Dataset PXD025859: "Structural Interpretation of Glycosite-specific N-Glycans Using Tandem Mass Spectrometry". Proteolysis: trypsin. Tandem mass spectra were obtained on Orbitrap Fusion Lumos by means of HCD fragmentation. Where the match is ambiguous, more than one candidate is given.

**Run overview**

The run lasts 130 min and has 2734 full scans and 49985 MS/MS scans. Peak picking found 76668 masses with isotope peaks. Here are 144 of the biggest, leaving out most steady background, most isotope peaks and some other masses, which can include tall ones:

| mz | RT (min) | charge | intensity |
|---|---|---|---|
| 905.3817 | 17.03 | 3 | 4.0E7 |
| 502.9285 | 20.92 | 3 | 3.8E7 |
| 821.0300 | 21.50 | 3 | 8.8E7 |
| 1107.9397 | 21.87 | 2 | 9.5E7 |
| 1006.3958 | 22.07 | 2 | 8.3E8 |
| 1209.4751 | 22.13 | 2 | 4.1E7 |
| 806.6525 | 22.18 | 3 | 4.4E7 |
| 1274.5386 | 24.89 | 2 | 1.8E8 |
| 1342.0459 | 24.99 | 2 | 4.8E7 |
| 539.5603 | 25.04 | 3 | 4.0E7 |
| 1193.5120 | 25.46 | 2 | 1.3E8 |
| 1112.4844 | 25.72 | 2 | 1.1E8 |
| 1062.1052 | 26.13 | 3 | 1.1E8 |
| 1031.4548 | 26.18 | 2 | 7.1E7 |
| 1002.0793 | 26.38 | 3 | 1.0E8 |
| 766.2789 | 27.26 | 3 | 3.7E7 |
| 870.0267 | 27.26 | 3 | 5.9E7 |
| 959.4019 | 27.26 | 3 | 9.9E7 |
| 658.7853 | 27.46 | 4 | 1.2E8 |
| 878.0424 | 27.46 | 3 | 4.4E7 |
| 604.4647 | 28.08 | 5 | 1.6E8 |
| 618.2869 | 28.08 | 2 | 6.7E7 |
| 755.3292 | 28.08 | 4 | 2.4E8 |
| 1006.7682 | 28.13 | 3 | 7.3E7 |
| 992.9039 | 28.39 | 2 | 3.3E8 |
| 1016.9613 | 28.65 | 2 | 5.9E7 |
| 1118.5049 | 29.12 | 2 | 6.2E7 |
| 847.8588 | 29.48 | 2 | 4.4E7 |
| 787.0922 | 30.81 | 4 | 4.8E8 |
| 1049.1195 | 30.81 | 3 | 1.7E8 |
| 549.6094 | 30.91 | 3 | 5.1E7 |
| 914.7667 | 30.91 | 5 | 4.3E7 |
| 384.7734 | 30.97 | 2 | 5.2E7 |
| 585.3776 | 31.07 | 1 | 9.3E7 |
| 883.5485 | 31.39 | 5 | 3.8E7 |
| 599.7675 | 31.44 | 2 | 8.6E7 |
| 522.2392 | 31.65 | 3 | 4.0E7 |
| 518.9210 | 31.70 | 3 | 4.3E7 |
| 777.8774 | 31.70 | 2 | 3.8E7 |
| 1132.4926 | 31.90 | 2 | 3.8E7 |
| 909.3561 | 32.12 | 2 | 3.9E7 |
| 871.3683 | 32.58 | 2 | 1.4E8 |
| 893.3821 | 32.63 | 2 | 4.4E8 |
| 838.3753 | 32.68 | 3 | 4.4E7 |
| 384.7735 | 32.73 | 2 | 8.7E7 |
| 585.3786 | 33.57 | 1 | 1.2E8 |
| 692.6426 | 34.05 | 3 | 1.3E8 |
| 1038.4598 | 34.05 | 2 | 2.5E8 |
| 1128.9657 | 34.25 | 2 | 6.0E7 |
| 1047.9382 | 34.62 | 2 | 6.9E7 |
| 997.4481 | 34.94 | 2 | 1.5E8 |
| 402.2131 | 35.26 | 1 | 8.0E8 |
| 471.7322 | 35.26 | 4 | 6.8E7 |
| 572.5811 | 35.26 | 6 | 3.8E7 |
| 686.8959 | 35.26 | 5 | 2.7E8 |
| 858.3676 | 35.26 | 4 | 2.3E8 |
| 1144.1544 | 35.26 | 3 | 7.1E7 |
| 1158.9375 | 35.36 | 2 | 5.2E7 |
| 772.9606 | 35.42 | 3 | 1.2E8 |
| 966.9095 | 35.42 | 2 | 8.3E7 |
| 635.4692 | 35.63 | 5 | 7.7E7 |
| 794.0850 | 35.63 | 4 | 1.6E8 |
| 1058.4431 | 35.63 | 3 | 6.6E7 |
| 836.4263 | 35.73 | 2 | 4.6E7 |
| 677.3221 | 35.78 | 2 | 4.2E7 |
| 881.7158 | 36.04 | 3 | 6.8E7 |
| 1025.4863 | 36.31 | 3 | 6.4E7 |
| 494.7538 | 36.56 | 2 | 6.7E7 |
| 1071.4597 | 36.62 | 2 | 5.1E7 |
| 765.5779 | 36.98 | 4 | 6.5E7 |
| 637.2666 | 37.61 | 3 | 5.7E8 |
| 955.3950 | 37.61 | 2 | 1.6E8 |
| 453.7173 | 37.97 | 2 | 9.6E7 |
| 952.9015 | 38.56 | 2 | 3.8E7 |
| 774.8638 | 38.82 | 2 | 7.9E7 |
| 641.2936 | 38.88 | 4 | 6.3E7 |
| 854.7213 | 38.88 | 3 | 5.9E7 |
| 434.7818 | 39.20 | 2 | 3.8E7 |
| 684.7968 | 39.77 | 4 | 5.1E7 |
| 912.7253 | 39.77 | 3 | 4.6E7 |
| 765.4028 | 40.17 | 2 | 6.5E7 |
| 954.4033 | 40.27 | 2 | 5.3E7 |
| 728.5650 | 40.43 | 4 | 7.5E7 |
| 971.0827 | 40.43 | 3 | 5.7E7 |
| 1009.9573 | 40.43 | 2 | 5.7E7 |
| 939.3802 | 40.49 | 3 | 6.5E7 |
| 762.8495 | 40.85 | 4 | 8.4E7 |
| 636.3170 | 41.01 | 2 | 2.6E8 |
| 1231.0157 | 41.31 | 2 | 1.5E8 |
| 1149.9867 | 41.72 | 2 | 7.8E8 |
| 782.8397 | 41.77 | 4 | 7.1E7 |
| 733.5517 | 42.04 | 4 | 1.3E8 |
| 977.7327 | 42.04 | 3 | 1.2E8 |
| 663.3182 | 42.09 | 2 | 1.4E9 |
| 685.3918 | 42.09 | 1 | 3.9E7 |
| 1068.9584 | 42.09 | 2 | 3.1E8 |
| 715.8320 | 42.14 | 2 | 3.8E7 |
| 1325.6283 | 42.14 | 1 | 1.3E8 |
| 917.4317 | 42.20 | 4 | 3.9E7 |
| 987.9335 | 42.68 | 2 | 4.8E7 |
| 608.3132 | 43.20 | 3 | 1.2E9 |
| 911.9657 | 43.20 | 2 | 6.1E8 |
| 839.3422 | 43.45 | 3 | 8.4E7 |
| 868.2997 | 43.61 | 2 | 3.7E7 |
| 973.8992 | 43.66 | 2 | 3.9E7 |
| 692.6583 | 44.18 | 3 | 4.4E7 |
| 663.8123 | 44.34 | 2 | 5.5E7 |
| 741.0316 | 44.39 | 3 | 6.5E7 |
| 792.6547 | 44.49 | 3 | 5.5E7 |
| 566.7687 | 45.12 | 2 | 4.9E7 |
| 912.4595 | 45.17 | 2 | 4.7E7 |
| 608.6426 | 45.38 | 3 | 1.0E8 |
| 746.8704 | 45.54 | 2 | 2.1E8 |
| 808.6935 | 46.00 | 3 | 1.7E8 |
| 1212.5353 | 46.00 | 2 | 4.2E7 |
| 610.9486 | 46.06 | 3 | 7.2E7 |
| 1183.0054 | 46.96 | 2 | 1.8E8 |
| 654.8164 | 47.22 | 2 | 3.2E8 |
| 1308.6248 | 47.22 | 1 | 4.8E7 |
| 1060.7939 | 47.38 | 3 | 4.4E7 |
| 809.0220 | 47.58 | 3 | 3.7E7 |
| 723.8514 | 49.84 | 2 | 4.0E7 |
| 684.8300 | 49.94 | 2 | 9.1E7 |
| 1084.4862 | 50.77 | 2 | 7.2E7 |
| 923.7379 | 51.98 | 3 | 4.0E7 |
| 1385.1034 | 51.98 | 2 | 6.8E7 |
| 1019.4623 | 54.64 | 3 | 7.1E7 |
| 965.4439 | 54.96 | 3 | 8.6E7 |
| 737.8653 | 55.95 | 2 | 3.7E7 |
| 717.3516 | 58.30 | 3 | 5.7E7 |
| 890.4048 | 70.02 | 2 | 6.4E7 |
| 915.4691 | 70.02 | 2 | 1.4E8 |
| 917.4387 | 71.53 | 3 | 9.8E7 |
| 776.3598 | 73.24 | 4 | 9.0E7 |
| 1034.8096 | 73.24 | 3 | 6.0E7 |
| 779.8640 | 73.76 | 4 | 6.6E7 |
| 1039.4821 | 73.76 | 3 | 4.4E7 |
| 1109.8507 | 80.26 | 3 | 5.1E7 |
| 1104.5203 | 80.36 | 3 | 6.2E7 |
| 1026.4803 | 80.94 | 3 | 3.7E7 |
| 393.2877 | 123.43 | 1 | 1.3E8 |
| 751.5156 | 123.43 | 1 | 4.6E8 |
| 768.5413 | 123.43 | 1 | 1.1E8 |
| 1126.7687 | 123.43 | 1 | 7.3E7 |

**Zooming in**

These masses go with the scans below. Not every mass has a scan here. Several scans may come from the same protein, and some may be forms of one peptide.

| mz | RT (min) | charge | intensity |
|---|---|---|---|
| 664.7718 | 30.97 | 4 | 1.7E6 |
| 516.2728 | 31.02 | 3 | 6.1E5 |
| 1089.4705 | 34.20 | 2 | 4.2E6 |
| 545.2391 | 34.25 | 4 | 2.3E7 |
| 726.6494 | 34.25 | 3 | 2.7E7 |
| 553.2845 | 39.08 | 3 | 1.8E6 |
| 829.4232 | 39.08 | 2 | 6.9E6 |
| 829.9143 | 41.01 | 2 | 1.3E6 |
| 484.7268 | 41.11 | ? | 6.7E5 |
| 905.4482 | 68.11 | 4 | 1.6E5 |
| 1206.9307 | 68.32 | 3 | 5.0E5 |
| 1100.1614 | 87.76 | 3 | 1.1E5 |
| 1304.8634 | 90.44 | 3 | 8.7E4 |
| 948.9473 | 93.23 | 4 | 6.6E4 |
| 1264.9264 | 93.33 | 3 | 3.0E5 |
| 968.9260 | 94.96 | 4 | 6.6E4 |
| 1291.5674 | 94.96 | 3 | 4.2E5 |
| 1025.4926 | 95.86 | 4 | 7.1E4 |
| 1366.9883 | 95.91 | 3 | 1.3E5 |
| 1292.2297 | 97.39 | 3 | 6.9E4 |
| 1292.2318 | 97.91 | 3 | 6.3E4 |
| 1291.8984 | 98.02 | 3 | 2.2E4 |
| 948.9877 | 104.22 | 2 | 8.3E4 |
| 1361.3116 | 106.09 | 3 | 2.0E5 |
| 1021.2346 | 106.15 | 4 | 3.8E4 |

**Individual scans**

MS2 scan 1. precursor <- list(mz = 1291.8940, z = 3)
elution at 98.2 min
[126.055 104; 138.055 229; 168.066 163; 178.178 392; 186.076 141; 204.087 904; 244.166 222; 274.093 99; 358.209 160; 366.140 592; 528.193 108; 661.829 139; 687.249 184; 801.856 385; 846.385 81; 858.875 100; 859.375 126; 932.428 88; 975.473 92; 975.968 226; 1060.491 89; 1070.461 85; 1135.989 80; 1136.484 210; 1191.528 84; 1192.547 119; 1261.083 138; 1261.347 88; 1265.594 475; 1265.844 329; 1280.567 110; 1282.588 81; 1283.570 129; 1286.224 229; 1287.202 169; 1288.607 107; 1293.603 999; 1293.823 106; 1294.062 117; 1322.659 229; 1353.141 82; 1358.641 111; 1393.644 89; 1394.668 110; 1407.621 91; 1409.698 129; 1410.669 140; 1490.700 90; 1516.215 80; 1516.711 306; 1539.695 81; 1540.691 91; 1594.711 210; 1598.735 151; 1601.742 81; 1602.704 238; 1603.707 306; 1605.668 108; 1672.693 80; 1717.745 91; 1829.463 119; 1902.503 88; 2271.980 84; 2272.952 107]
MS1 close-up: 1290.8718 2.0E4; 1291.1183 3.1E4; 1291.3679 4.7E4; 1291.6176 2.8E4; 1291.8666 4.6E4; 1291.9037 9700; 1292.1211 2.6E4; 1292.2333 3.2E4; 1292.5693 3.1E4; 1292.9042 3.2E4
Proposed peptide: HDFIGEFTSTFQEMQEGTAN(+0.98)PGQEMQWDC(+57.02)INPK
Assignment confidence: moderate, 70%
Lower-ranked matches: HDFIGEFTSTFQEMQ(+0.98)EGTANPGQEMQWDC(+57.02)INPK (very low, 10%); HDFIGEFTSTFQEMQEGTANPGQEMQWDC(+57.02)INPK via the M+1 peak (very low, 5%)
Peak assignments (top candidate): [(244.17, "y2"), (358.21, "y3"), (801.86, "y13²⁺"), (846.39, "b7"), (859.38, "y14²⁺"), (932.43, "y7"), (1060.49, "y8"), (1070.46, "b19-NH3²⁺"), (1136.48, "b20²⁺"), (1191.53, "y9"), (1282.59, "b11"), (1286.22, "parent-NH3³⁺"), (1539.70, "b13"), (1540.69, "b13 M+1"), (1602.70, "y13"), (1603.71, "y13 M+1"), (1672.69, "y29-NH3²⁺"), (1717.75, "y14"), (2271.98, "b20")]

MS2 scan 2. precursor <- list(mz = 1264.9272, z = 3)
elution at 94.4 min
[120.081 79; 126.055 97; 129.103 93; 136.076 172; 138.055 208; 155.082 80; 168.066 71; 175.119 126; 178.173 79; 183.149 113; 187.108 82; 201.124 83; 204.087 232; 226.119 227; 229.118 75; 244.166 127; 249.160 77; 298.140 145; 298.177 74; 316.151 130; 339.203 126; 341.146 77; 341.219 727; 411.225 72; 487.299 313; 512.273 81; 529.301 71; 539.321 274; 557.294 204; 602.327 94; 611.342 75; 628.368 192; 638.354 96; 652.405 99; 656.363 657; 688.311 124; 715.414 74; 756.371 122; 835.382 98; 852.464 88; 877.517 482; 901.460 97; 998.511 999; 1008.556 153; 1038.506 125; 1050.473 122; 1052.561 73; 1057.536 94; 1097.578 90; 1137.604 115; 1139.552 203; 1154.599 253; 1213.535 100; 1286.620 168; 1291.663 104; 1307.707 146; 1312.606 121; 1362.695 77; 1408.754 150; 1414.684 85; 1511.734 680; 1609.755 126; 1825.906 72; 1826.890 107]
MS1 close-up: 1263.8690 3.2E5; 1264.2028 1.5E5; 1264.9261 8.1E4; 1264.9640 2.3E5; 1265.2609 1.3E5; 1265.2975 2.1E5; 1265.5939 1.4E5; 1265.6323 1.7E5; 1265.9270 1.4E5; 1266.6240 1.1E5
Proposed peptide: IYEGQVEVNGGEYNVESIDGQPGAFTC(+57.02)YLDAGLAR via the M+1 peak
Assignment confidence: high, 90%
Peak assignments: [(120.08, "Imm-F"), (136.08, "Imm-Y"), (175.12, "y1"), (226.12, "internal PGA"), (249.16, "a2"), (298.14, "internal VES-H2O"), (316.15, "internal VES"), (487.30, "y5"), (602.33, "y6"), (715.41, "y7"), (756.37, "y14²⁺"), (1038.51, "y9"), (1139.55, "y10"), (1286.62, "y11"), (1414.68, "y13"), (1511.73, "y14")]
Another precursor seems to contribute: KAEEVVPPAMYQFSQYVC(+57.02)QQTGLEMPQLPTPPK, charge 3, m/z 1264.63; its peaks: y2 244.17, y3 341.22, y5 539.32, b5 557.29, y6 652.41, b6 656.36, y8 877.52, y9 1008.56, y10 1137.60, y12 1307.71, y13 1408.75

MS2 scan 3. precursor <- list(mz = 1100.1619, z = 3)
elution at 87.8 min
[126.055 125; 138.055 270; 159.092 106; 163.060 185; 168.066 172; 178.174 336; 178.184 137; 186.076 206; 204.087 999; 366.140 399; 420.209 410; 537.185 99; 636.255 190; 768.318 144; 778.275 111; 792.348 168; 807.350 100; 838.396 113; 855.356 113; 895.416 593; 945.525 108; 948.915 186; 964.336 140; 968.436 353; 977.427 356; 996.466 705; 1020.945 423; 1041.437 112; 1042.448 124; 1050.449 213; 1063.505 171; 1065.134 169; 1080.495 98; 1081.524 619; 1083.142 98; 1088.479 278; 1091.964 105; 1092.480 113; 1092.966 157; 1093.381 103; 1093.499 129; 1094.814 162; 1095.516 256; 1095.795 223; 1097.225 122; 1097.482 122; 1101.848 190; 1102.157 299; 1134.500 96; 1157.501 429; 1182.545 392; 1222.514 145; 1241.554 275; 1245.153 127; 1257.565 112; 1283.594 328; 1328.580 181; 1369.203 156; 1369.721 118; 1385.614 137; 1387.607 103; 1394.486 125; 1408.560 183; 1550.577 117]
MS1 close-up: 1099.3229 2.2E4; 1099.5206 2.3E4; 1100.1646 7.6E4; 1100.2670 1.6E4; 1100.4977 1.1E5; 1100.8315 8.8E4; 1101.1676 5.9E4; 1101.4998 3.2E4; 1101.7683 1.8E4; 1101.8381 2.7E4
Proposed peptide: VFDAGDYSLLC(+57.02)SGPSENGQTWTGGDFVSSDK via the M+2 peak
Assignment confidence: very low, 20%
Lower-ranked matches: VFDAGDYSLLC(+57.02)SGPSEN(+0.98)GQTWTGGDFVSSDK via the M+1 peak (very low, 10%)
Either deamidation, or the instrument picked a heavier isotope.
Peak assignments (top candidate): [(159.09, "Imm-W"), (768.32, "b7"), (855.36, "b8"), (968.44, "b9"), (1063.51, "b10-H2O"), (1081.52, "b10"), (1093.50, "parent-H2O³⁺"), (1241.55, "b11"), (1328.58, "b12"), (1385.61, "b13")]

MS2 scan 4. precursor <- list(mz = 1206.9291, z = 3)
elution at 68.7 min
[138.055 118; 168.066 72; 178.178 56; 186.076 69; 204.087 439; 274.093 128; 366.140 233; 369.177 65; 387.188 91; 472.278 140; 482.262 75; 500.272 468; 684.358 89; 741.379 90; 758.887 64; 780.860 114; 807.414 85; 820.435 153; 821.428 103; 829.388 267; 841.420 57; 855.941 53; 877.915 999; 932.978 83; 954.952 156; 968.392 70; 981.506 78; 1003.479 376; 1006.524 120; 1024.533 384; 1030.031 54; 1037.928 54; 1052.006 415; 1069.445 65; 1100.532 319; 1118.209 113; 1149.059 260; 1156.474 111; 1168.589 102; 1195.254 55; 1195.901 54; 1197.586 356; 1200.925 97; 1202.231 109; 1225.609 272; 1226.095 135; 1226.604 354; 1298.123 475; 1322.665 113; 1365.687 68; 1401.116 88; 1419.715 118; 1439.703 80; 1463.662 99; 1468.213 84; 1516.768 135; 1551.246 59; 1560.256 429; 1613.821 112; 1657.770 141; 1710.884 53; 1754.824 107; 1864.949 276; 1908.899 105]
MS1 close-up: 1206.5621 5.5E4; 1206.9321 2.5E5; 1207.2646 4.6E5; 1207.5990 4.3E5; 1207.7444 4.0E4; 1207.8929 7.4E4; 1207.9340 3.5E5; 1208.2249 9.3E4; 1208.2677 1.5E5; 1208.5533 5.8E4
Proposed peptide: ELSGLPSGPSVGSGPPPPPPGPPPPPISTSSGSDDSASR
Assignment confidence: very high, 99%
Peak assignments: [(369.18, "b4-H2O"), (387.19, "b4"), (472.28, "a5"), (482.26, "b5-H2O"), (500.27, "b5"), (684.36, "b7"), (741.38, "b8"), (780.86, "y16²⁺"), (829.39, "y17²⁺"), (877.92, "y18²⁺"), (954.95, "y20²⁺"), (968.39, "y10"), (1003.48, "y21²⁺"), (1006.52, "b11-H2O"), (1024.53, "b11"), (1052.01, "y22²⁺"), (1069.45, "y11"), (1100.53, "y23²⁺"), (1149.06, "y24²⁺"), (1156.47, "y12"), (1168.59, "b13"), (1197.59, "y25²⁺"), (1200.93, "parent-H2O³⁺"), (1225.61, "b14"), (1226.10, "y26²⁺"), (1226.60, "y26²⁺ M+1"), (1298.12, "y28²⁺"), (1322.67, "b15"), (1419.72, "b16"), (1439.70, "y31²⁺"), (1463.66, "y15"), (1468.21, "y32²⁺"), (1516.77, "b17"), (1551.25, "y34-H2O²⁺"), (1560.26, "y34²⁺"), (1613.82, "b18"), (1657.77, "y17"), (1710.88, "b19"), (1754.82, "y18"), (1864.95, "b21"), (1908.90, "y20")]

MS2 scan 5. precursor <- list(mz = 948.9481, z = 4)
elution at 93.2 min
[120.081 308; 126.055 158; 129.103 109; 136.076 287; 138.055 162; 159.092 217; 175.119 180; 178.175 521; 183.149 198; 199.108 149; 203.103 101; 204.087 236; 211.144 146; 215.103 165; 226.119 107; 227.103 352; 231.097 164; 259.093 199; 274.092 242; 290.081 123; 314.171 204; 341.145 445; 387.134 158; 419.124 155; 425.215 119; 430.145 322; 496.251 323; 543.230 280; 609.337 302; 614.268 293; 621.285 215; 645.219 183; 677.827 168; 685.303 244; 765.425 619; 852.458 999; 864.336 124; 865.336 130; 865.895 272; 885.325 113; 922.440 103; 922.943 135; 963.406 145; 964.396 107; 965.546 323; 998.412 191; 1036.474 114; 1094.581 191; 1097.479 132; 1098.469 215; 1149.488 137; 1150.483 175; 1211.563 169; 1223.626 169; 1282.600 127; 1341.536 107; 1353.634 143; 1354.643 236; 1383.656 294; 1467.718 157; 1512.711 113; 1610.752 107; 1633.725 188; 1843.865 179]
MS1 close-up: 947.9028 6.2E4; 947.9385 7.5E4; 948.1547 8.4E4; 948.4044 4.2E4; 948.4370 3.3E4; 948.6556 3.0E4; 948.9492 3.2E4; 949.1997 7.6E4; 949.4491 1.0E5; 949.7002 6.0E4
Proposed peptide: IPPNFEVSHDFAINFDPENPEC(+57.02)EEISGVIASYR
Assignment confidence: high, 90%
Peak assignments: [(120.08, "Imm-F"), (136.08, "Imm-Y"), (175.12, "y1"), (183.15, "a2"), (199.11, "internal PE-CO"), (211.14, "b2"), (227.10, "internal PE"), (231.10, "internal EE-CO"), (259.09, "internal EE"), (290.08, "internal EC(+57.02)"), (341.15, "internal PEN"), (387.13, "internal PEC(+57.02)"), (419.12, "internal EC(+57.02)E"), (425.22, "y3"), (496.25, "y4"), (609.34, "y5"), (645.22, "internal PEC(+57.02)EE"), (677.83, "b12²⁺"), (765.43, "y7"), (852.46, "y8"), (922.44, "b16²⁺"), (922.94, "b16²⁺ M+1"), (965.55, "y9"), (1094.58, "y10"), (1223.63, "y11"), (1354.64, "b12"), (1383.66, "y12"), (1467.72, "b13"), (1512.71, "y13"), (1843.87, "b16")]

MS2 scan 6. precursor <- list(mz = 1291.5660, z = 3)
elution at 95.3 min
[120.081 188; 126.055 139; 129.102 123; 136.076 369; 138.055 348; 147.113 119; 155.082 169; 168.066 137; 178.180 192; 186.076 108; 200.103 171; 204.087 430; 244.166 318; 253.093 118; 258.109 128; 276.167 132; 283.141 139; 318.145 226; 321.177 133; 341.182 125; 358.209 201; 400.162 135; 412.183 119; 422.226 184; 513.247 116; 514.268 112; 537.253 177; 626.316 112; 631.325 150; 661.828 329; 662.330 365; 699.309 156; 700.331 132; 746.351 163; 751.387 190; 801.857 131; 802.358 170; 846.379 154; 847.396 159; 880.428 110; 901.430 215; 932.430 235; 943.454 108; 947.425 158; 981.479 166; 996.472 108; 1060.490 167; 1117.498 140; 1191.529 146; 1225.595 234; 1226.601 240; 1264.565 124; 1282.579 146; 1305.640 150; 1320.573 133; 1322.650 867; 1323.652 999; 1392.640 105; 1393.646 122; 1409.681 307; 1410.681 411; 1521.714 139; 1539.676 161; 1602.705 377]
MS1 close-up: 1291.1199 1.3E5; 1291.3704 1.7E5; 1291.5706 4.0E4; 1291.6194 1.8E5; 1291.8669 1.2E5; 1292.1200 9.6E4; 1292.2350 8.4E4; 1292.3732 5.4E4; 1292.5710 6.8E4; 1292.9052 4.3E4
Proposed peptide: HDFIGEFTSTFQEMQEGTANPGQEMQWDC(+57.02)INPK
Assignment confidence: very high, 99%
Peak assignments: [(120.08, "Imm-F"), (129.10, "y1-H2O"), (147.11, "y1"), (244.17, "y2"), (253.09, "b2"), (283.14, "internal ANP"), (341.18, "y3-NH3"), (358.21, "y3"), (400.16, "b3"), (412.18, "internal PGQE"), (513.25, "b4"), (631.33, "y5"), (699.31, "b6"), (746.35, "y6"), (801.86, "y13²⁺"), (802.36, "y13²⁺ M+1"), (846.38, "b7"), (932.43, "y7"), (947.43, "b8"), (1060.49, "y8"), (1117.50, "b10-H2O"), (1191.53, "y9"), (1264.57, "b11-H2O"), (1282.58, "b11"), (1320.57, "y10"), (1539.68, "b13"), (1602.71, "y13")]

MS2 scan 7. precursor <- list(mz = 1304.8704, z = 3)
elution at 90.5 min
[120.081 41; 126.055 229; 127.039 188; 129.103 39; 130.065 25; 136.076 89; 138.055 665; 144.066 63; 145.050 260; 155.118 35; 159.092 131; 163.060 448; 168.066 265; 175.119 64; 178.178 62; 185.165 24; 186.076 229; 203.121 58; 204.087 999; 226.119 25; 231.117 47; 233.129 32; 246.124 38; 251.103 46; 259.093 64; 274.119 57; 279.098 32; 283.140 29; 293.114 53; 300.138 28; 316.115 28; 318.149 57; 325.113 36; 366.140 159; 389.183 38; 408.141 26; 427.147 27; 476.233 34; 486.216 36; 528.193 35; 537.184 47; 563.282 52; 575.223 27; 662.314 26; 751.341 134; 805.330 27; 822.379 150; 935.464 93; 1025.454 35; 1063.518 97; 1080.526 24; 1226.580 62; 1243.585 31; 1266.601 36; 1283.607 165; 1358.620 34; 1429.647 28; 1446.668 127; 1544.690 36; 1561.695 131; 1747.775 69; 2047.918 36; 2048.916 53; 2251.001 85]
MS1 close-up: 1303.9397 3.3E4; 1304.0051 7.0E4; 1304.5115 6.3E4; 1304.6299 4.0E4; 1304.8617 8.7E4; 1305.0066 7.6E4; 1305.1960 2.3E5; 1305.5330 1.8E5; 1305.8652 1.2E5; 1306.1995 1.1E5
Proposed peptide: VMSWWDYGYQIAGMANR plus an N-glycan near 1865 Da; its composition is open
Assignment confidence: high, 90%
Peak assignments: [(136.08, "Imm-Y"), (138.06, "HexNAc fragment oxonium"), (144.07, "HexNAc fragment oxonium"), (159.09, "Imm-W"), (168.07, "HexNAc-2H2O oxonium"), (175.12, "y1"), (186.08, "HexNAc-H2O oxonium"), (203.12, "a2"), (204.09, "HexNAc oxonium"), (231.12, "b2"), (246.12, "y4²⁺"), (251.10, "internal DY-CO"), (274.12, "internal SW"), (279.10, "internal DY"), (300.14, "b3-H2O"), (318.15, "b3"), (366.14, "HexHexNAc oxonium"), (486.22, "b4-H2O"), (528.19, "Hex2HexNAc oxonium"), (575.22, "internal SWWD"), (805.33, "b6"), (1080.53, "y10"), (1243.59, "y11"), (1358.62, "y12"), (1544.69, "y13"), (2047.92, "Y0"), (2048.92, "Y0 M+1"), (2251.00, "Y1")]

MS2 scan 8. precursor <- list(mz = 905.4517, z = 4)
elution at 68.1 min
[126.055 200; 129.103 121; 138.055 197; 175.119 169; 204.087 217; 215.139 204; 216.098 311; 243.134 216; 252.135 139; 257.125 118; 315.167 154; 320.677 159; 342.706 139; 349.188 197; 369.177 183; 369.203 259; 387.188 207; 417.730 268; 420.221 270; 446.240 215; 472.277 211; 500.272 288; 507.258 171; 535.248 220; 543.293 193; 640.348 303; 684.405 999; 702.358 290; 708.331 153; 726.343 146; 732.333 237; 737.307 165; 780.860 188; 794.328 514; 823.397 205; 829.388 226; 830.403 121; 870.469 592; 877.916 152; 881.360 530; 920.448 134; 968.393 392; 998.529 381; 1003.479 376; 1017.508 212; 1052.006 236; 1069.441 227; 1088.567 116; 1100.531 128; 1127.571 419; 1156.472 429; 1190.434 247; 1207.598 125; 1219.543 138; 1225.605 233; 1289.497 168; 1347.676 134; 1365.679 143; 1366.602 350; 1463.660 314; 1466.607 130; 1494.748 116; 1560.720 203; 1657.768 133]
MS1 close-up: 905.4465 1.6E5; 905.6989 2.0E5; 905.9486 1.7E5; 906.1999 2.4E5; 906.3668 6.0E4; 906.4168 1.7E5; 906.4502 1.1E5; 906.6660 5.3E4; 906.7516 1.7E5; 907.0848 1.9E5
The same neutral mass as scan 4, at another charge. Recurring here: that scan's y15, y16²⁺, y17, y17²⁺, y18²⁺, y21²⁺, y22²⁺ and y23²⁺.
Proposed peptide: ELSGLPSGPSVGSGPPPPPPGPPPPPISTSSGSDDSASR
Assignment confidence: very high, 99%
Peak assignments: [(175.12, "y1"), (215.14, "a2"), (243.13, "b2"), (252.14, "internal GPP"), (349.19, "internal GPPP"), (369.18, "b4-H2O"), (387.19, "b4"), (420.22, "y4"), (446.24, "internal PPPPG"), (472.28, "a5"), (500.27, "b5"), (535.25, "y5"), (543.29, "internal PPPPPG"), (732.33, "y15²⁺"), (737.31, "y7"), (780.86, "y16²⁺"), (794.33, "y8"), (829.39, "y17²⁺"), (877.92, "y18²⁺"), (881.36, "y9"), (968.39, "y10"), (1003.48, "y21²⁺"), (1052.01, "y22²⁺"), (1069.44, "y11"), (1100.53, "y23²⁺"), (1156.47, "y12"), (1207.60, "b14-H2O"), (1225.61, "b14"), (1366.60, "y14"), (1463.66, "y15"), (1560.72, "y16"), (1657.77, "y17")]
Another precursor seems to contribute: GKDEEEEEEDVSTLEQGEPGLELR, charge 3, m/z 906.42; its peaks: y6 684.41, y8 870.47, y9 998.53, y10 1127.57, b10 1190.43, b11 1289.50

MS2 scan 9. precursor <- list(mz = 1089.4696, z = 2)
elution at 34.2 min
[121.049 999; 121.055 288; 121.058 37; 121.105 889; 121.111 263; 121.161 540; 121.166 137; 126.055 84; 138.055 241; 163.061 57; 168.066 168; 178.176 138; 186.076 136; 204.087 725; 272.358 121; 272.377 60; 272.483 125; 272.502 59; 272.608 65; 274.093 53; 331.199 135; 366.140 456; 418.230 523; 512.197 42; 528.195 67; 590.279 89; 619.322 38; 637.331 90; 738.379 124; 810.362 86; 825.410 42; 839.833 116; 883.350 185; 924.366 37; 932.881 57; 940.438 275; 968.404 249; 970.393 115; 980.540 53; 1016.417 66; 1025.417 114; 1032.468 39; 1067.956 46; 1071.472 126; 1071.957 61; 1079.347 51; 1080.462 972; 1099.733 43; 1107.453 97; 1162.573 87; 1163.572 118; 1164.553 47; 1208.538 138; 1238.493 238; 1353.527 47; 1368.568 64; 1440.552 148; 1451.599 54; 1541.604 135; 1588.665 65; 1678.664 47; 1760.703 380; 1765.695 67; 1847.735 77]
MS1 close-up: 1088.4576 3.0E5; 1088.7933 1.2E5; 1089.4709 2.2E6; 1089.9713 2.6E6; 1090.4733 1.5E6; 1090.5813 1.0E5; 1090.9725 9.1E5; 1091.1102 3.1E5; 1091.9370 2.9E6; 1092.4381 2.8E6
Proposed peptide: LEAVSHTSDMHC(+57.02)GYGDSPSK
Assignment confidence: very high, 99%
Peak assignments: [(331.20, "y3"), (418.23, "y4"), (590.28, "y6"), (619.32, "b6-H2O"), (637.33, "b6"), (738.38, "b7"), (810.36, "y8"), (825.41, "b8"), (839.83, "y15²⁺"), (883.35, "y16²⁺"), (924.37, "b17²⁺"), (932.88, "y17²⁺"), (940.44, "b9"), (968.40, "y18²⁺"), (970.39, "y9"), (1016.42, "b19²⁺"), (1071.47, "b10"), (1080.46, "parent-H2O²⁺"), (1107.45, "y10"), (1208.54, "b11"), (1238.49, "y11"), (1353.53, "y12"), (1368.57, "b12"), (1440.55, "y13"), (1541.60, "y14"), (1588.67, "b14"), (1678.66, "y15"), (1760.70, "b16"), (1765.70, "y16"), (1847.74, "b17")]

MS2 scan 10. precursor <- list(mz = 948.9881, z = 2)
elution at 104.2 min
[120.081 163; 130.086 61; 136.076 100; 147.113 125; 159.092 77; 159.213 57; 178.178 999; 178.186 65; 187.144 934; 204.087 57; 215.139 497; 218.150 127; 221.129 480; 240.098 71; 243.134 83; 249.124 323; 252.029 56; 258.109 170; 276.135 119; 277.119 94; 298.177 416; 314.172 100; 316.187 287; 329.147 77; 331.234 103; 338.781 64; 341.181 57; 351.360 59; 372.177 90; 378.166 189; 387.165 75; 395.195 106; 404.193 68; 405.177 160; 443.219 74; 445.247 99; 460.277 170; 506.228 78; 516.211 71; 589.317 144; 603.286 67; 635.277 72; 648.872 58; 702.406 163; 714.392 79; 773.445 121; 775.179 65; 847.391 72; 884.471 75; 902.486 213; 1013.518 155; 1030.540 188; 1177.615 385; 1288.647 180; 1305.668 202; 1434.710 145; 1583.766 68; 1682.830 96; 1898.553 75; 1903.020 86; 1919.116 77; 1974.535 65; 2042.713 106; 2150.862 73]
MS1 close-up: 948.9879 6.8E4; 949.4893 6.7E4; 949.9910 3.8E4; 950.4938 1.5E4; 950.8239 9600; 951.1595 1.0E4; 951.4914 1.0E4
Proposed peptide: TITFEQFQEALEELAK
Assignment confidence: very high, 99%
Peak assignments: [(120.08, "Imm-F"), (130.09, "y1-NH3"), (147.11, "y1"), (187.14, "a2"), (215.14, "b2"), (218.15, "y2"), (221.13, "internal TF-CO"), (240.10, "internal EQ-H2O"), (243.13, "internal LE"), (249.12, "internal TF"), (258.11, "internal EQ"), (276.14, "internal QF"), (277.12, "internal FE"), (298.18, "b3-H2O"), (314.17, "internal EAL"), (316.19, "b3"), (329.15, "internal QEA"), (331.23, "y3"), (372.18, "internal LEE"), (378.17, "internal TFE"), (387.17, "internal FEQ-H2O"), (404.19, "internal QFQ"), (405.18, "internal FEQ"), (445.25, "b4-H2O"), (460.28, "y4"), (506.23, "internal TFEQ"), (589.32, "y5"), (702.41, "y6"), (773.45, "y7"), (884.47, "y8-H2O"), (902.49, "y8"), (1013.52, "y9-NH3"), (1030.54, "y9"), (1177.62, "y10"), (1288.65, "y11-NH3"), (1305.67, "y11"), (1434.71, "y12"), (1682.83, "y14")]

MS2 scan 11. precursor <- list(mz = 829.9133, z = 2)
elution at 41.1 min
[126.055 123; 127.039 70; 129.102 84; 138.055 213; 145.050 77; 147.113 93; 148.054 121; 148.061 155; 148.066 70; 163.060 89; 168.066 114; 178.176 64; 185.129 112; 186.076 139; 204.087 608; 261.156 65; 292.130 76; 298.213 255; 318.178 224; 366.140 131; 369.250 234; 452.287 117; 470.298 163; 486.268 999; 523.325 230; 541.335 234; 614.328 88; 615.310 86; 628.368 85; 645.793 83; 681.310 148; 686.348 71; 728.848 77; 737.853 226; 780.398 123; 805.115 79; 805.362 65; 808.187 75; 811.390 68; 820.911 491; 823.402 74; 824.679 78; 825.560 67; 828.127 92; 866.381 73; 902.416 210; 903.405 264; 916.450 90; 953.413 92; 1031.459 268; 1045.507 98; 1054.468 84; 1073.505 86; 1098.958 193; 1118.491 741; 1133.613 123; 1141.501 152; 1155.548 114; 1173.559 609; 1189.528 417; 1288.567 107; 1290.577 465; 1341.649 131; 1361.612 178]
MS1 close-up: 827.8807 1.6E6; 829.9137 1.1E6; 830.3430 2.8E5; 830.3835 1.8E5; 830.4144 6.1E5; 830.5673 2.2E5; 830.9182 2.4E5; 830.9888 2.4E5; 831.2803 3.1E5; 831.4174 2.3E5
Proposed peptide: ALLATASQC(+57.02)QQ(+0.98)PAGNK
Assignment confidence: very low, 35%
Lower-ranked matches: ALLATASQ(+0.98)C(+57.02)QQPAGNK (very low, 35%); ALLATASQC(+57.02)Q(+0.98)QPAGNK (very low, 30%)
Localization is not certain.
Peak assignments (top candidate): [(129.10, "y1-H2O"), (147.11, "y1"), (185.13, "b2"), (261.16, "y2"), (298.21, "b3"), (318.18, "y3"), (369.25, "b4"), (452.29, "b5-H2O"), (470.30, "b5"), (486.27, "y5"), (523.33, "b6-H2O"), (541.34, "b6"), (615.31, "y6"), (628.37, "b7"), (645.79, "y12²⁺"), (681.31, "y13²⁺"), (728.85, "y14-H2O²⁺"), (737.85, "y14²⁺"), (820.91, "parent-H2O²⁺"), (903.41, "y8"), (916.45, "b9"), (1031.46, "y9"), (1118.49, "y10"), (1155.55, "b11-H2O"), (1173.56, "b11"), (1189.53, "y11"), (1290.58, "y12"), (1341.65, "b13"), (1361.61, "y13")]

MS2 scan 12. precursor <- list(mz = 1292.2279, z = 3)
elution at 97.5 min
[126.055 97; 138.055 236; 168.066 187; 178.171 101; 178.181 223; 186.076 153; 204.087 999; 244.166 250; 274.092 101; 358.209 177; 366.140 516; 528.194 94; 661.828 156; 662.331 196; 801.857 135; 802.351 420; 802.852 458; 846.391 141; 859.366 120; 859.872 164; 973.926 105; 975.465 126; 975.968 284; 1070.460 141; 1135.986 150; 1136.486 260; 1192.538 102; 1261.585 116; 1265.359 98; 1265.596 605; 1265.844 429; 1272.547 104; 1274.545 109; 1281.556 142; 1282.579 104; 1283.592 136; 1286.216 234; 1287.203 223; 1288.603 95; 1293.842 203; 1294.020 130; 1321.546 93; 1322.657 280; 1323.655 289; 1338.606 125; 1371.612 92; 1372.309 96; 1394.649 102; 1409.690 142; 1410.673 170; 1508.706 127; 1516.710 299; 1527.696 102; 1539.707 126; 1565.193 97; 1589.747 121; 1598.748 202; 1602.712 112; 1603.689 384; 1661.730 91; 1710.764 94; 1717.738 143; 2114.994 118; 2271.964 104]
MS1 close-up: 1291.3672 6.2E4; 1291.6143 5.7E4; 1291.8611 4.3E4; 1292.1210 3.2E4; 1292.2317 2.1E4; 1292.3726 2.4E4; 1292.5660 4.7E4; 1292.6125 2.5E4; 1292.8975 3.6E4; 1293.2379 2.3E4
Proposed peptide: HDFIGEFTSTFQEMQ(+0.98)EGTANPGQEMQ(+0.98)WDC(+57.02)INPK
Assignment confidence: very low, 25%
Lower-ranked matches: HDFIGEFTSTFQ(+0.98)EMQEGTANPGQEMQ(+0.98)WDC(+57.02)INPK (very low, 25%); HDFIGEFTSTFQEMQEGTANPGQEMQWDC(+57.02)IN(+0.98)PK via the M+1 peak (very low, 5%)
Peak assignments (top candidate): [(244.17, "y2"), (358.21, "y3"), (802.35, "y13²⁺"), (802.85, "y13²⁺ M+1"), (846.39, "b7"), (859.37, "y14²⁺"), (859.87, "y14²⁺ M+1"), (973.93, "y17²⁺"), (1070.46, "b19-H2O²⁺"), (1136.49, "b20²⁺"), (1282.58, "b11"), (1283.59, "b11 M+1"), (1286.22, "parent-H2O³⁺"), (1321.55, "y10"), (1603.69, "y13"), (1717.74, "y14"), (2271.96, "b20")]

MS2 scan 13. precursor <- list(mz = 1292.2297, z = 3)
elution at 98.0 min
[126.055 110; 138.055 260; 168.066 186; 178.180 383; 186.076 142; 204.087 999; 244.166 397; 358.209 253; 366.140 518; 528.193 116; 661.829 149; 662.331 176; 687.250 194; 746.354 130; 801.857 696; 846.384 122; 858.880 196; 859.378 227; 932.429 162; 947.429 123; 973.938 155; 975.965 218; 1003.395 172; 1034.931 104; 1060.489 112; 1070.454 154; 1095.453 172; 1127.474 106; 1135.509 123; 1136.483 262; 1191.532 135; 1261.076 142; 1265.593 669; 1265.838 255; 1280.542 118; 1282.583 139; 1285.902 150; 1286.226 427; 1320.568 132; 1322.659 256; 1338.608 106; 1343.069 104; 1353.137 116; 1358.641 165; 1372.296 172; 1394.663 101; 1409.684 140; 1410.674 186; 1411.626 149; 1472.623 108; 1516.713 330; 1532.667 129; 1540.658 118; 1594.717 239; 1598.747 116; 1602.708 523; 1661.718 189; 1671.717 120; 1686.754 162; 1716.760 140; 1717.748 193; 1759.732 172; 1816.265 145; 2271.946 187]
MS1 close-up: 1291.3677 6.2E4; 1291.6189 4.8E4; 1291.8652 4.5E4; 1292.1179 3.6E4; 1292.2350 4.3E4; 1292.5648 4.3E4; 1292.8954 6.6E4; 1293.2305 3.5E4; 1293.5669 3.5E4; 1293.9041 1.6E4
Proposed peptide: HDFIGEFTSTFQ(+0.98)EMQEGTANPGQEMQWDC(+57.02)INPK via the M+1 peak
Assignment confidence: high, 90%
Peak assignments: [(244.17, "y2"), (358.21, "y3"), (746.35, "y6"), (801.86, "y13²⁺"), (846.38, "b7"), (858.88, "y14²⁺"), (859.38, "y14²⁺ M+1"), (932.43, "y7"), (947.43, "b8"), (1034.93, "b18-H2O²⁺"), (1060.49, "y8"), (1070.45, "b19-H2O²⁺"), (1127.47, "b20-H2O²⁺"), (1135.51, "b10"), (1136.48, "b20²⁺"), (1191.53, "y9"), (1282.58, "b11"), (1285.90, "parent-H2O³⁺"), (1286.23, "parent-NH3³⁺"), (1320.57, "y10"), (1411.63, "b12"), (1540.66, "b13"), (1602.71, "y13"), (1671.72, "b14"), (1716.76, "y14"), (2271.95, "b20")]

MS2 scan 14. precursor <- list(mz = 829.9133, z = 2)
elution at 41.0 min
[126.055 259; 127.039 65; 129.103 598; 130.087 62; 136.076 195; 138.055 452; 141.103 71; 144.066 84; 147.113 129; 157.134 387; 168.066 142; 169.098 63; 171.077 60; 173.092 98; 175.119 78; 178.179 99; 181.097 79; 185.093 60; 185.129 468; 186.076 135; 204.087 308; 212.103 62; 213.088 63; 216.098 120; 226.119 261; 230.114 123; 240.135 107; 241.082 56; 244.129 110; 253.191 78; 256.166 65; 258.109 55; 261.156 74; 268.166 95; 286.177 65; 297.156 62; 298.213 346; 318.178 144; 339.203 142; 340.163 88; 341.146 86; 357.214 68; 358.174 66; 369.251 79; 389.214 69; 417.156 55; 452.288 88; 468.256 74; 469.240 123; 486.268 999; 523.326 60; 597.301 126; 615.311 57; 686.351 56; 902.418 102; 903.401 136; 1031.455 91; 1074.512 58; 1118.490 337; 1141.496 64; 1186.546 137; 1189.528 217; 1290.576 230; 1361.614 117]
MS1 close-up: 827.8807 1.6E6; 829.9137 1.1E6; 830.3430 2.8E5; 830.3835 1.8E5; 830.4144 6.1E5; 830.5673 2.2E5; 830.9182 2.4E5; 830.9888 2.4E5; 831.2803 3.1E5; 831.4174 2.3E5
Proposed peptide: ALLATASQC(+57.02)QQ(+0.98)PAGNK
Assignment confidence: high, 90%
Lower-ranked matches: ALLATASQC(+57.02)Q(+0.98)QPAGNK (very low, 5%)
Localization is not certain.
Peak assignments (top candidate): [(129.10, "y1-H2O"), (130.09, "y1-NH3"), (141.10, "internal PA-CO"), (147.11, "y1"), (157.13, "a2"), (169.10, "internal PA"), (173.09, "internal AT"), (185.13, "b2"), (216.10, "internal SQ"), (226.12, "internal PAG"), (230.11, "internal QQ(+0.98)-CO"), (244.13, "y2-NH3"), (258.11, "internal QQ(+0.98)"), (261.16, "y2"), (268.17, "internal LAT-H2O"), (286.18, "internal LAT"), (298.21, "b3"), (318.18, "y3"), (340.16, "internal PAGN"), (357.21, "internal LATA"), (369.25, "b4"), (389.21, "y4"), (417.16, "internal QC(+57.02)Q"), (452.29, "b5-H2O"), (469.24, "y5-NH3"), (486.27, "y5"), (523.33, "b6-H2O"), (615.31, "y6"), (903.40, "y8"), (1031.46, "y9"), (1118.49, "y10"), (1189.53, "y11"), (1290.58, "y12"), (1361.61, "y13")]

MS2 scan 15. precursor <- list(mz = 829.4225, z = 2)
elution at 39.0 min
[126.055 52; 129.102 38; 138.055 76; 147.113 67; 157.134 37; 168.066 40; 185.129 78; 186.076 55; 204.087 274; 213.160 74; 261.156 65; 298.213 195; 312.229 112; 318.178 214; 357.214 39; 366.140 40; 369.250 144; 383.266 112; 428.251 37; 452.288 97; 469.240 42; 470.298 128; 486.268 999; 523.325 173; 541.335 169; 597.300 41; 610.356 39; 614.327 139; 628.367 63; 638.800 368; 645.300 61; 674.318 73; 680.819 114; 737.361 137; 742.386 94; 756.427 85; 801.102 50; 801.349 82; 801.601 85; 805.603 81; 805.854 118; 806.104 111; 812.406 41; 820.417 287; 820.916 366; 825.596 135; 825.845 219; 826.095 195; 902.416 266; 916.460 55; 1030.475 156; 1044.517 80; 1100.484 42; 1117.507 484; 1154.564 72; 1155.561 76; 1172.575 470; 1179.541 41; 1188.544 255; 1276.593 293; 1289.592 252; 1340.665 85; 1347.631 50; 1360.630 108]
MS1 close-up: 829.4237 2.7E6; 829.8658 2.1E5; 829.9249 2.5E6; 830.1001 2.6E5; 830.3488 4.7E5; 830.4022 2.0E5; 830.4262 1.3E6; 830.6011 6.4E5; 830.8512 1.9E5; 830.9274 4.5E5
Compared with scan 14, this peptide measures about 0.98 Da lighter. Recurring here: scan 14's b2, b3, b4, y1, y2, y3 and y5. Moved by the same mass: that scan's y6 to 614.33, y8 to 902.42, y9 to 1030.48, y10 to 1117.51, y11 to 1188.54.
Proposed peptide: ALLATASQC(+57.02)QQPAGNK
Assignment confidence: very high, 99%
Peak assignments: [(129.10, "y1-H2O"), (147.11, "y1"), (157.13, "a2"), (185.13, "b2"), (261.16, "y2"), (298.21, "b3"), (318.18, "y3"), (357.21, "internal LATA"), (369.25, "b4"), (452.29, "b5-H2O"), (469.24, "y5-NH3"), (470.30, "b5"), (486.27, "y5"), (523.33, "b6-H2O"), (541.34, "b6"), (597.30, "y6-NH3"), (610.36, "b7-H2O"), (614.33, "y6"), (628.37, "b7"), (645.30, "y12²⁺"), (680.82, "y13²⁺"), (737.36, "y14²⁺"), (742.39, "y7"), (756.43, "b8"), (820.42, "parent-H2O²⁺"), (820.92, "parent-H2O²⁺ M+1"), (902.42, "y8"), (916.46, "b9"), (1030.48, "y9"), (1044.52, "b10"), (1100.48, "y10-NH3"), (1117.51, "y10"), (1154.56, "b11-H2O"), (1155.56, "b11-H2O M+1"), (1172.58, "b11"), (1188.54, "y11"), (1289.59, "y12"), (1340.67, "b13"), (1360.63, "y13")]

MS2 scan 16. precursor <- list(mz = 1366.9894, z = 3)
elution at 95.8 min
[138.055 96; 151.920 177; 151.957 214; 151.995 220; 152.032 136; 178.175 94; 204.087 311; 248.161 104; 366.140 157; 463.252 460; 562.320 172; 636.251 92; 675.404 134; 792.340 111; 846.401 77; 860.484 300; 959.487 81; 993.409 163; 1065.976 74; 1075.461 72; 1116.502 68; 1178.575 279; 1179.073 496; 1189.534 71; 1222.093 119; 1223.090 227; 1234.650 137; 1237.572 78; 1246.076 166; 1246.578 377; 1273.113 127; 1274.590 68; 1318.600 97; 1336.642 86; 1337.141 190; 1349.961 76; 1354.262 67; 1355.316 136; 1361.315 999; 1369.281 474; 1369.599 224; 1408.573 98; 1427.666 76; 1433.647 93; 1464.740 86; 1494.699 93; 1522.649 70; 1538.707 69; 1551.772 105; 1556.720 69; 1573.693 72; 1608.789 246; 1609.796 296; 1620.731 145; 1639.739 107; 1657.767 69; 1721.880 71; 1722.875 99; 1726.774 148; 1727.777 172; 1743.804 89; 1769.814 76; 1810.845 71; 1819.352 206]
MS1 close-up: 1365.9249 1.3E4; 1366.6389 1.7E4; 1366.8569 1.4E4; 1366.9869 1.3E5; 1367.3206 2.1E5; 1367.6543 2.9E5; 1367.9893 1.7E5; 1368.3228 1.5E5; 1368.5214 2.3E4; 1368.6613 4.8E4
Proposed peptide: QPLQFHVFDAEDGATSPSSDTFLGSTEC(+57.02)TLGQIVSQTK
Assignment confidence: high, 90%
Peak assignments: [(248.16, "y2"), (463.25, "y4"), (562.32, "y5"), (675.40, "y6"), (860.48, "y8"), (1178.58, "y22²⁺"), (1179.07, "y22²⁺ M+1"), (1189.53, "b22²⁺"), (1222.09, "y23²⁺"), (1234.65, "y11"), (1237.57, "b23-NH3²⁺"), (1246.08, "b23²⁺"), (1246.58, "b23²⁺ M+1"), (1274.59, "b24²⁺"), (1336.64, "y26²⁺"), (1337.14, "y26²⁺ M+1"), (1361.32, "parent-NH3³⁺"), (1427.67, "b12"), (1464.74, "y13"), (1538.71, "b14-NH3"), (1551.77, "y14"), (1608.79, "y15"), (1609.80, "y15 M+1"), (1639.74, "b15-NH3"), (1721.88, "y16"), (1722.88, "y16 M+1"), (1726.77, "b16-NH3"), (1727.78, "b16-NH3 M+1"), (1743.80, "b16")]

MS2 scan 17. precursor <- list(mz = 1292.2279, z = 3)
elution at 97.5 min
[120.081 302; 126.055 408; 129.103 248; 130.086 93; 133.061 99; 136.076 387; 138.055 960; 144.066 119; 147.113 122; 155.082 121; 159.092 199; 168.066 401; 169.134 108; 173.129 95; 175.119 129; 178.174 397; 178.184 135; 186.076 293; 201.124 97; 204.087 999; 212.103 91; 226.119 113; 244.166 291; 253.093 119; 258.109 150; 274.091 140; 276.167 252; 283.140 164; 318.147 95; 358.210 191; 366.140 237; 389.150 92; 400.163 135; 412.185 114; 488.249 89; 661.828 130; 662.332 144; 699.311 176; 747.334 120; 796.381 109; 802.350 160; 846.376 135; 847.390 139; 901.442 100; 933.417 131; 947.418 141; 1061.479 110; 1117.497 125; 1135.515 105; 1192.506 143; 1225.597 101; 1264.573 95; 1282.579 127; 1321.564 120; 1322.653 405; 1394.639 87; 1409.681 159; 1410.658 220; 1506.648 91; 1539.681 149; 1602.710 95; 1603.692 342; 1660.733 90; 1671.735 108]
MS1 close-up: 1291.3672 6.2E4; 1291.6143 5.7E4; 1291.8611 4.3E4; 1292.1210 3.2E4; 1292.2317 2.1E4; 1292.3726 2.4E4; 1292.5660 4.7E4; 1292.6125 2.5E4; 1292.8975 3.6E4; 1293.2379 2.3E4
Compared with scan 6, the neutral mass is about 1.99 Da heavier. The peaks in common include scan 6's b3, b6, b7, b8, b11, b13, y1 and y2.
Proposed peptide: HDFIGEFTSTFQEMQEGTAN(+0.98)PGQEMQWDC(+57.02)IN(+0.98)PK
Assignment confidence: low, 50%
Lower-ranked matches: HDFIGEFTSTFQEMQ(+0.98)EGTANPGQEMQWDC(+57.02)IN(+0.98)PK (very low, 30%); HDFIGEFTSTFQEMQEGTANPGQEMQ(+0.98)WDC(+57.02)INPK via the M+1 peak (very low, 15%)
Peak assignments (top candidate): [(120.08, "Imm-F"), (129.10, "y1-H2O"), (130.09, "y1-NH3"), (147.11, "y1"), (159.09, "Imm-W"), (244.17, "y2"), (253.09, "b2"), (283.14, "internal PGQ"), (389.15, "internal QEM"), (400.16, "b3"), (412.19, "internal PGQE"), (699.31, "b6"), (747.33, "y6"), (802.35, "y13²⁺"), (846.38, "b7"), (933.42, "y7"), (947.42, "b8"), (1061.48, "y8"), (1117.50, "b10-H2O"), (1135.52, "b10"), (1192.51, "y9"), (1264.57, "b11-H2O"), (1282.58, "b11"), (1321.56, "y10"), (1410.66, "b12"), (1506.65, "y12"), (1539.68, "b13"), (1603.69, "y13")]

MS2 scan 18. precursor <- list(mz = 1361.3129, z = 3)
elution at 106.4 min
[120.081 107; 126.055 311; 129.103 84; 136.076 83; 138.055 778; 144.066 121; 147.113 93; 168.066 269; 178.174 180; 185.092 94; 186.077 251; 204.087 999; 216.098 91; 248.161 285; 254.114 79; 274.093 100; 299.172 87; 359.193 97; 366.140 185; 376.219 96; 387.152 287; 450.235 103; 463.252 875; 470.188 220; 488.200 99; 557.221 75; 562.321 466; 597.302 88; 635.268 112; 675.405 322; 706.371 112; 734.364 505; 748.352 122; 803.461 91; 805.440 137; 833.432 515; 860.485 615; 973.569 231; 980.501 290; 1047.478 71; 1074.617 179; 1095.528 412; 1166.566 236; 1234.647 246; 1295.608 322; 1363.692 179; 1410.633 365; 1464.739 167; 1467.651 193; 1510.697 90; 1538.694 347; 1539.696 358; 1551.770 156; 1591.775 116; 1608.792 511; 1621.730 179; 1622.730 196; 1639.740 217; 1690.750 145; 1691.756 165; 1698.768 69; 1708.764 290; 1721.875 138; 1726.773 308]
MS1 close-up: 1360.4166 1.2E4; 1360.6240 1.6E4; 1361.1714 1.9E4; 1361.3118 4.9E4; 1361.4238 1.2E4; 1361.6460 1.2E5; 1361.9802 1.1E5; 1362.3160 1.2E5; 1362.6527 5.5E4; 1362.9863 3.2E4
Compared with scan 16, this peptide measures about 17.03 Da lighter. Shared peaks include scan 16's y5, y6, y8, y11, y13, y14, y15 and y16. Shifted by that mass: that scan's b12 to 1410.63, b16 to 1726.77.
Proposed peptide: (-17.03)-QPLQFHVFDAEDGATSPSSDTFLGSTEC(+57.02)TLGQIVSQTK
Assignment confidence: very high, 99%
Peak assignments: [(120.08, "Imm-F"), (129.10, "y1-H2O"), (147.11, "y1"), (185.09, "internal SP"), (216.10, "internal SQ"), (248.16, "y2"), (299.17, "internal LGQ"), (359.19, "y3-NH3"), (376.22, "y3"), (387.15, "internal PSSD"), (450.24, "b4"), (463.25, "y4"), (488.20, "internal PSSDT"), (562.32, "y5"), (597.30, "b5"), (635.27, "internal PSSDTF"), (675.41, "y6"), (706.37, "a6"), (734.36, "b6"), (803.46, "y7"), (805.44, "a7"), (833.43, "b7"), (860.49, "y8"), (973.57, "y9"), (980.50, "b8"), (1074.62, "y10"), (1095.53, "b9"), (1166.57, "b10"), (1234.65, "y11"), (1295.61, "b11"), (1363.69, "y12"), (1410.63, "b12"), (1464.74, "y13"), (1467.65, "b13"), (1510.70, "a14"), (1538.69, "b14"), (1539.70, "b14 M+1"), (1551.77, "y14"), (1591.78, "y15-NH3"), (1608.79, "y15"), (1621.73, "b15-H2O"), (1622.73, "b15-H2O M+1"), (1639.74, "b15"), (1698.77, "a16"), (1708.76, "b16-H2O"), (1721.88, "y16"), (1726.77, "b16")]

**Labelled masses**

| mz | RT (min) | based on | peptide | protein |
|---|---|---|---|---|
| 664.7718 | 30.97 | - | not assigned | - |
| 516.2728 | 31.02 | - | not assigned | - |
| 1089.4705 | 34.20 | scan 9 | LEAVSHTSDMHC(+57.02)GYGDSPSK | Cap1 |
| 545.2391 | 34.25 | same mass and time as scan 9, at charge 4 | LEAVSHTSDMHC(+57.02)GYGDSPSK | Cap1 |
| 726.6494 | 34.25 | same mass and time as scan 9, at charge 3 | LEAVSHTSDMHC(+57.02)GYGDSPSK | Cap1 |
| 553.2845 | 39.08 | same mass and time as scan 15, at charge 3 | ALLATASQC(+57.02)QQPAGNK | Cap1 |
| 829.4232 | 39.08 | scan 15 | ALLATASQC(+57.02)QQPAGNK | Cap1 |
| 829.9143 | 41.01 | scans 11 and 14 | ALLATASQC(+57.02)QQ(+0.98)PAGNK (site uncertain) | Cap1 |
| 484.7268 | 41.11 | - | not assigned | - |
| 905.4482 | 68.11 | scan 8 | ELSGLPSGPSVGSGPPPPPPGPPPPPISTSSGSDDSASR | Cap1 |
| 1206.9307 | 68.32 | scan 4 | ELSGLPSGPSVGSGPPPPPPGPPPPPISTSSGSDDSASR | Cap1 |
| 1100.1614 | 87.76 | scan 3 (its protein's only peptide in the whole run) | VFDAGDYSLLC(+57.02)SGPSENGQTWTGGDFVSSDK via the M+2 peak (only a guess) | WDR7, if the peptide is right (rests on one peptide) |
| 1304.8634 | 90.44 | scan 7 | VMSWWDYGYQIAGMANR, glycosylated (about 1865 Da of glycan, composition uncertain) | Stt3b |
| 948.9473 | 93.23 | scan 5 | IPPNFEVSHDFAINFDPENPEC(+57.02)EEISGVIASYR | Cpne6 |
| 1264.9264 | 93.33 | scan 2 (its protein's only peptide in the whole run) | IYEGQVEVNGGEYNVESIDGQPGAFTC(+57.02)YLDAGLAR via the M+1 peak | Rpl5 (rests on one peptide) |
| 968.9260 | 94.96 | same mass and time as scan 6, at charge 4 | HDFIGEFTSTFQEMQEGTANPGQEMQWDC(+57.02)INPK | Cpne6 |
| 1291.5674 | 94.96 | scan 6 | HDFIGEFTSTFQEMQEGTANPGQEMQWDC(+57.02)INPK | Cpne6 |
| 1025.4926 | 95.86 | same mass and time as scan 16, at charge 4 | QPLQFHVFDAEDGATSPSSDTFLGSTEC(+57.02)TLGQIVSQTK | Cpne6 |
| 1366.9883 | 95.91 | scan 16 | QPLQFHVFDAEDGATSPSSDTFLGSTEC(+57.02)TLGQIVSQTK | Cpne6 |
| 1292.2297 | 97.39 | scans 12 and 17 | HDFIGEFTSTFQEMQEGTAN(+0.98)PGQEMQWDC(+57.02)IN(+0.98)PK (modification uncertain) | Cpne6 |
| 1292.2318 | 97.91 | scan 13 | HDFIGEFTSTFQ(+0.98)EMQEGTANPGQEMQWDC(+57.02)INPK via the M+1 peak | Cpne6 |
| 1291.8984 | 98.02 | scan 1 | HDFIGEFTSTFQEMQEGTAN(+0.98)PGQEMQWDC(+57.02)INPK (modification uncertain) | Cpne6 |
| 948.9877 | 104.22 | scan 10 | TITFEQFQEALEELAK | Tppp |
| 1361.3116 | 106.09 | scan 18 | (-17.03)-QPLQFHVFDAEDGATSPSSDTFLGSTEC(+57.02)TLGQIVSQTK | Cpne6 |
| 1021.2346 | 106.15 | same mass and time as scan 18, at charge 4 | (-17.03)-QPLQFHVFDAEDGATSPSSDTFLGSTEC(+57.02)TLGQIVSQTK | Cpne6 |

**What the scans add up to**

- Scans 1, 5, 6, 13, 16, 17 and 18: 3 peptides of Copine-6 (Cpne6, Q9Z140). These scans cover residues 85-122, 236-268 and 366-398 of its 557 residues. Scan 12 may belong here too.
- Scans 4, 8, 9, 11, 14 and 15: 3 peptides of Adenylyl cyclase-associated protein 1 (Cap1, P40124). These scans cover residues 18-37, 84-99 and 215-253 of its 474 residues.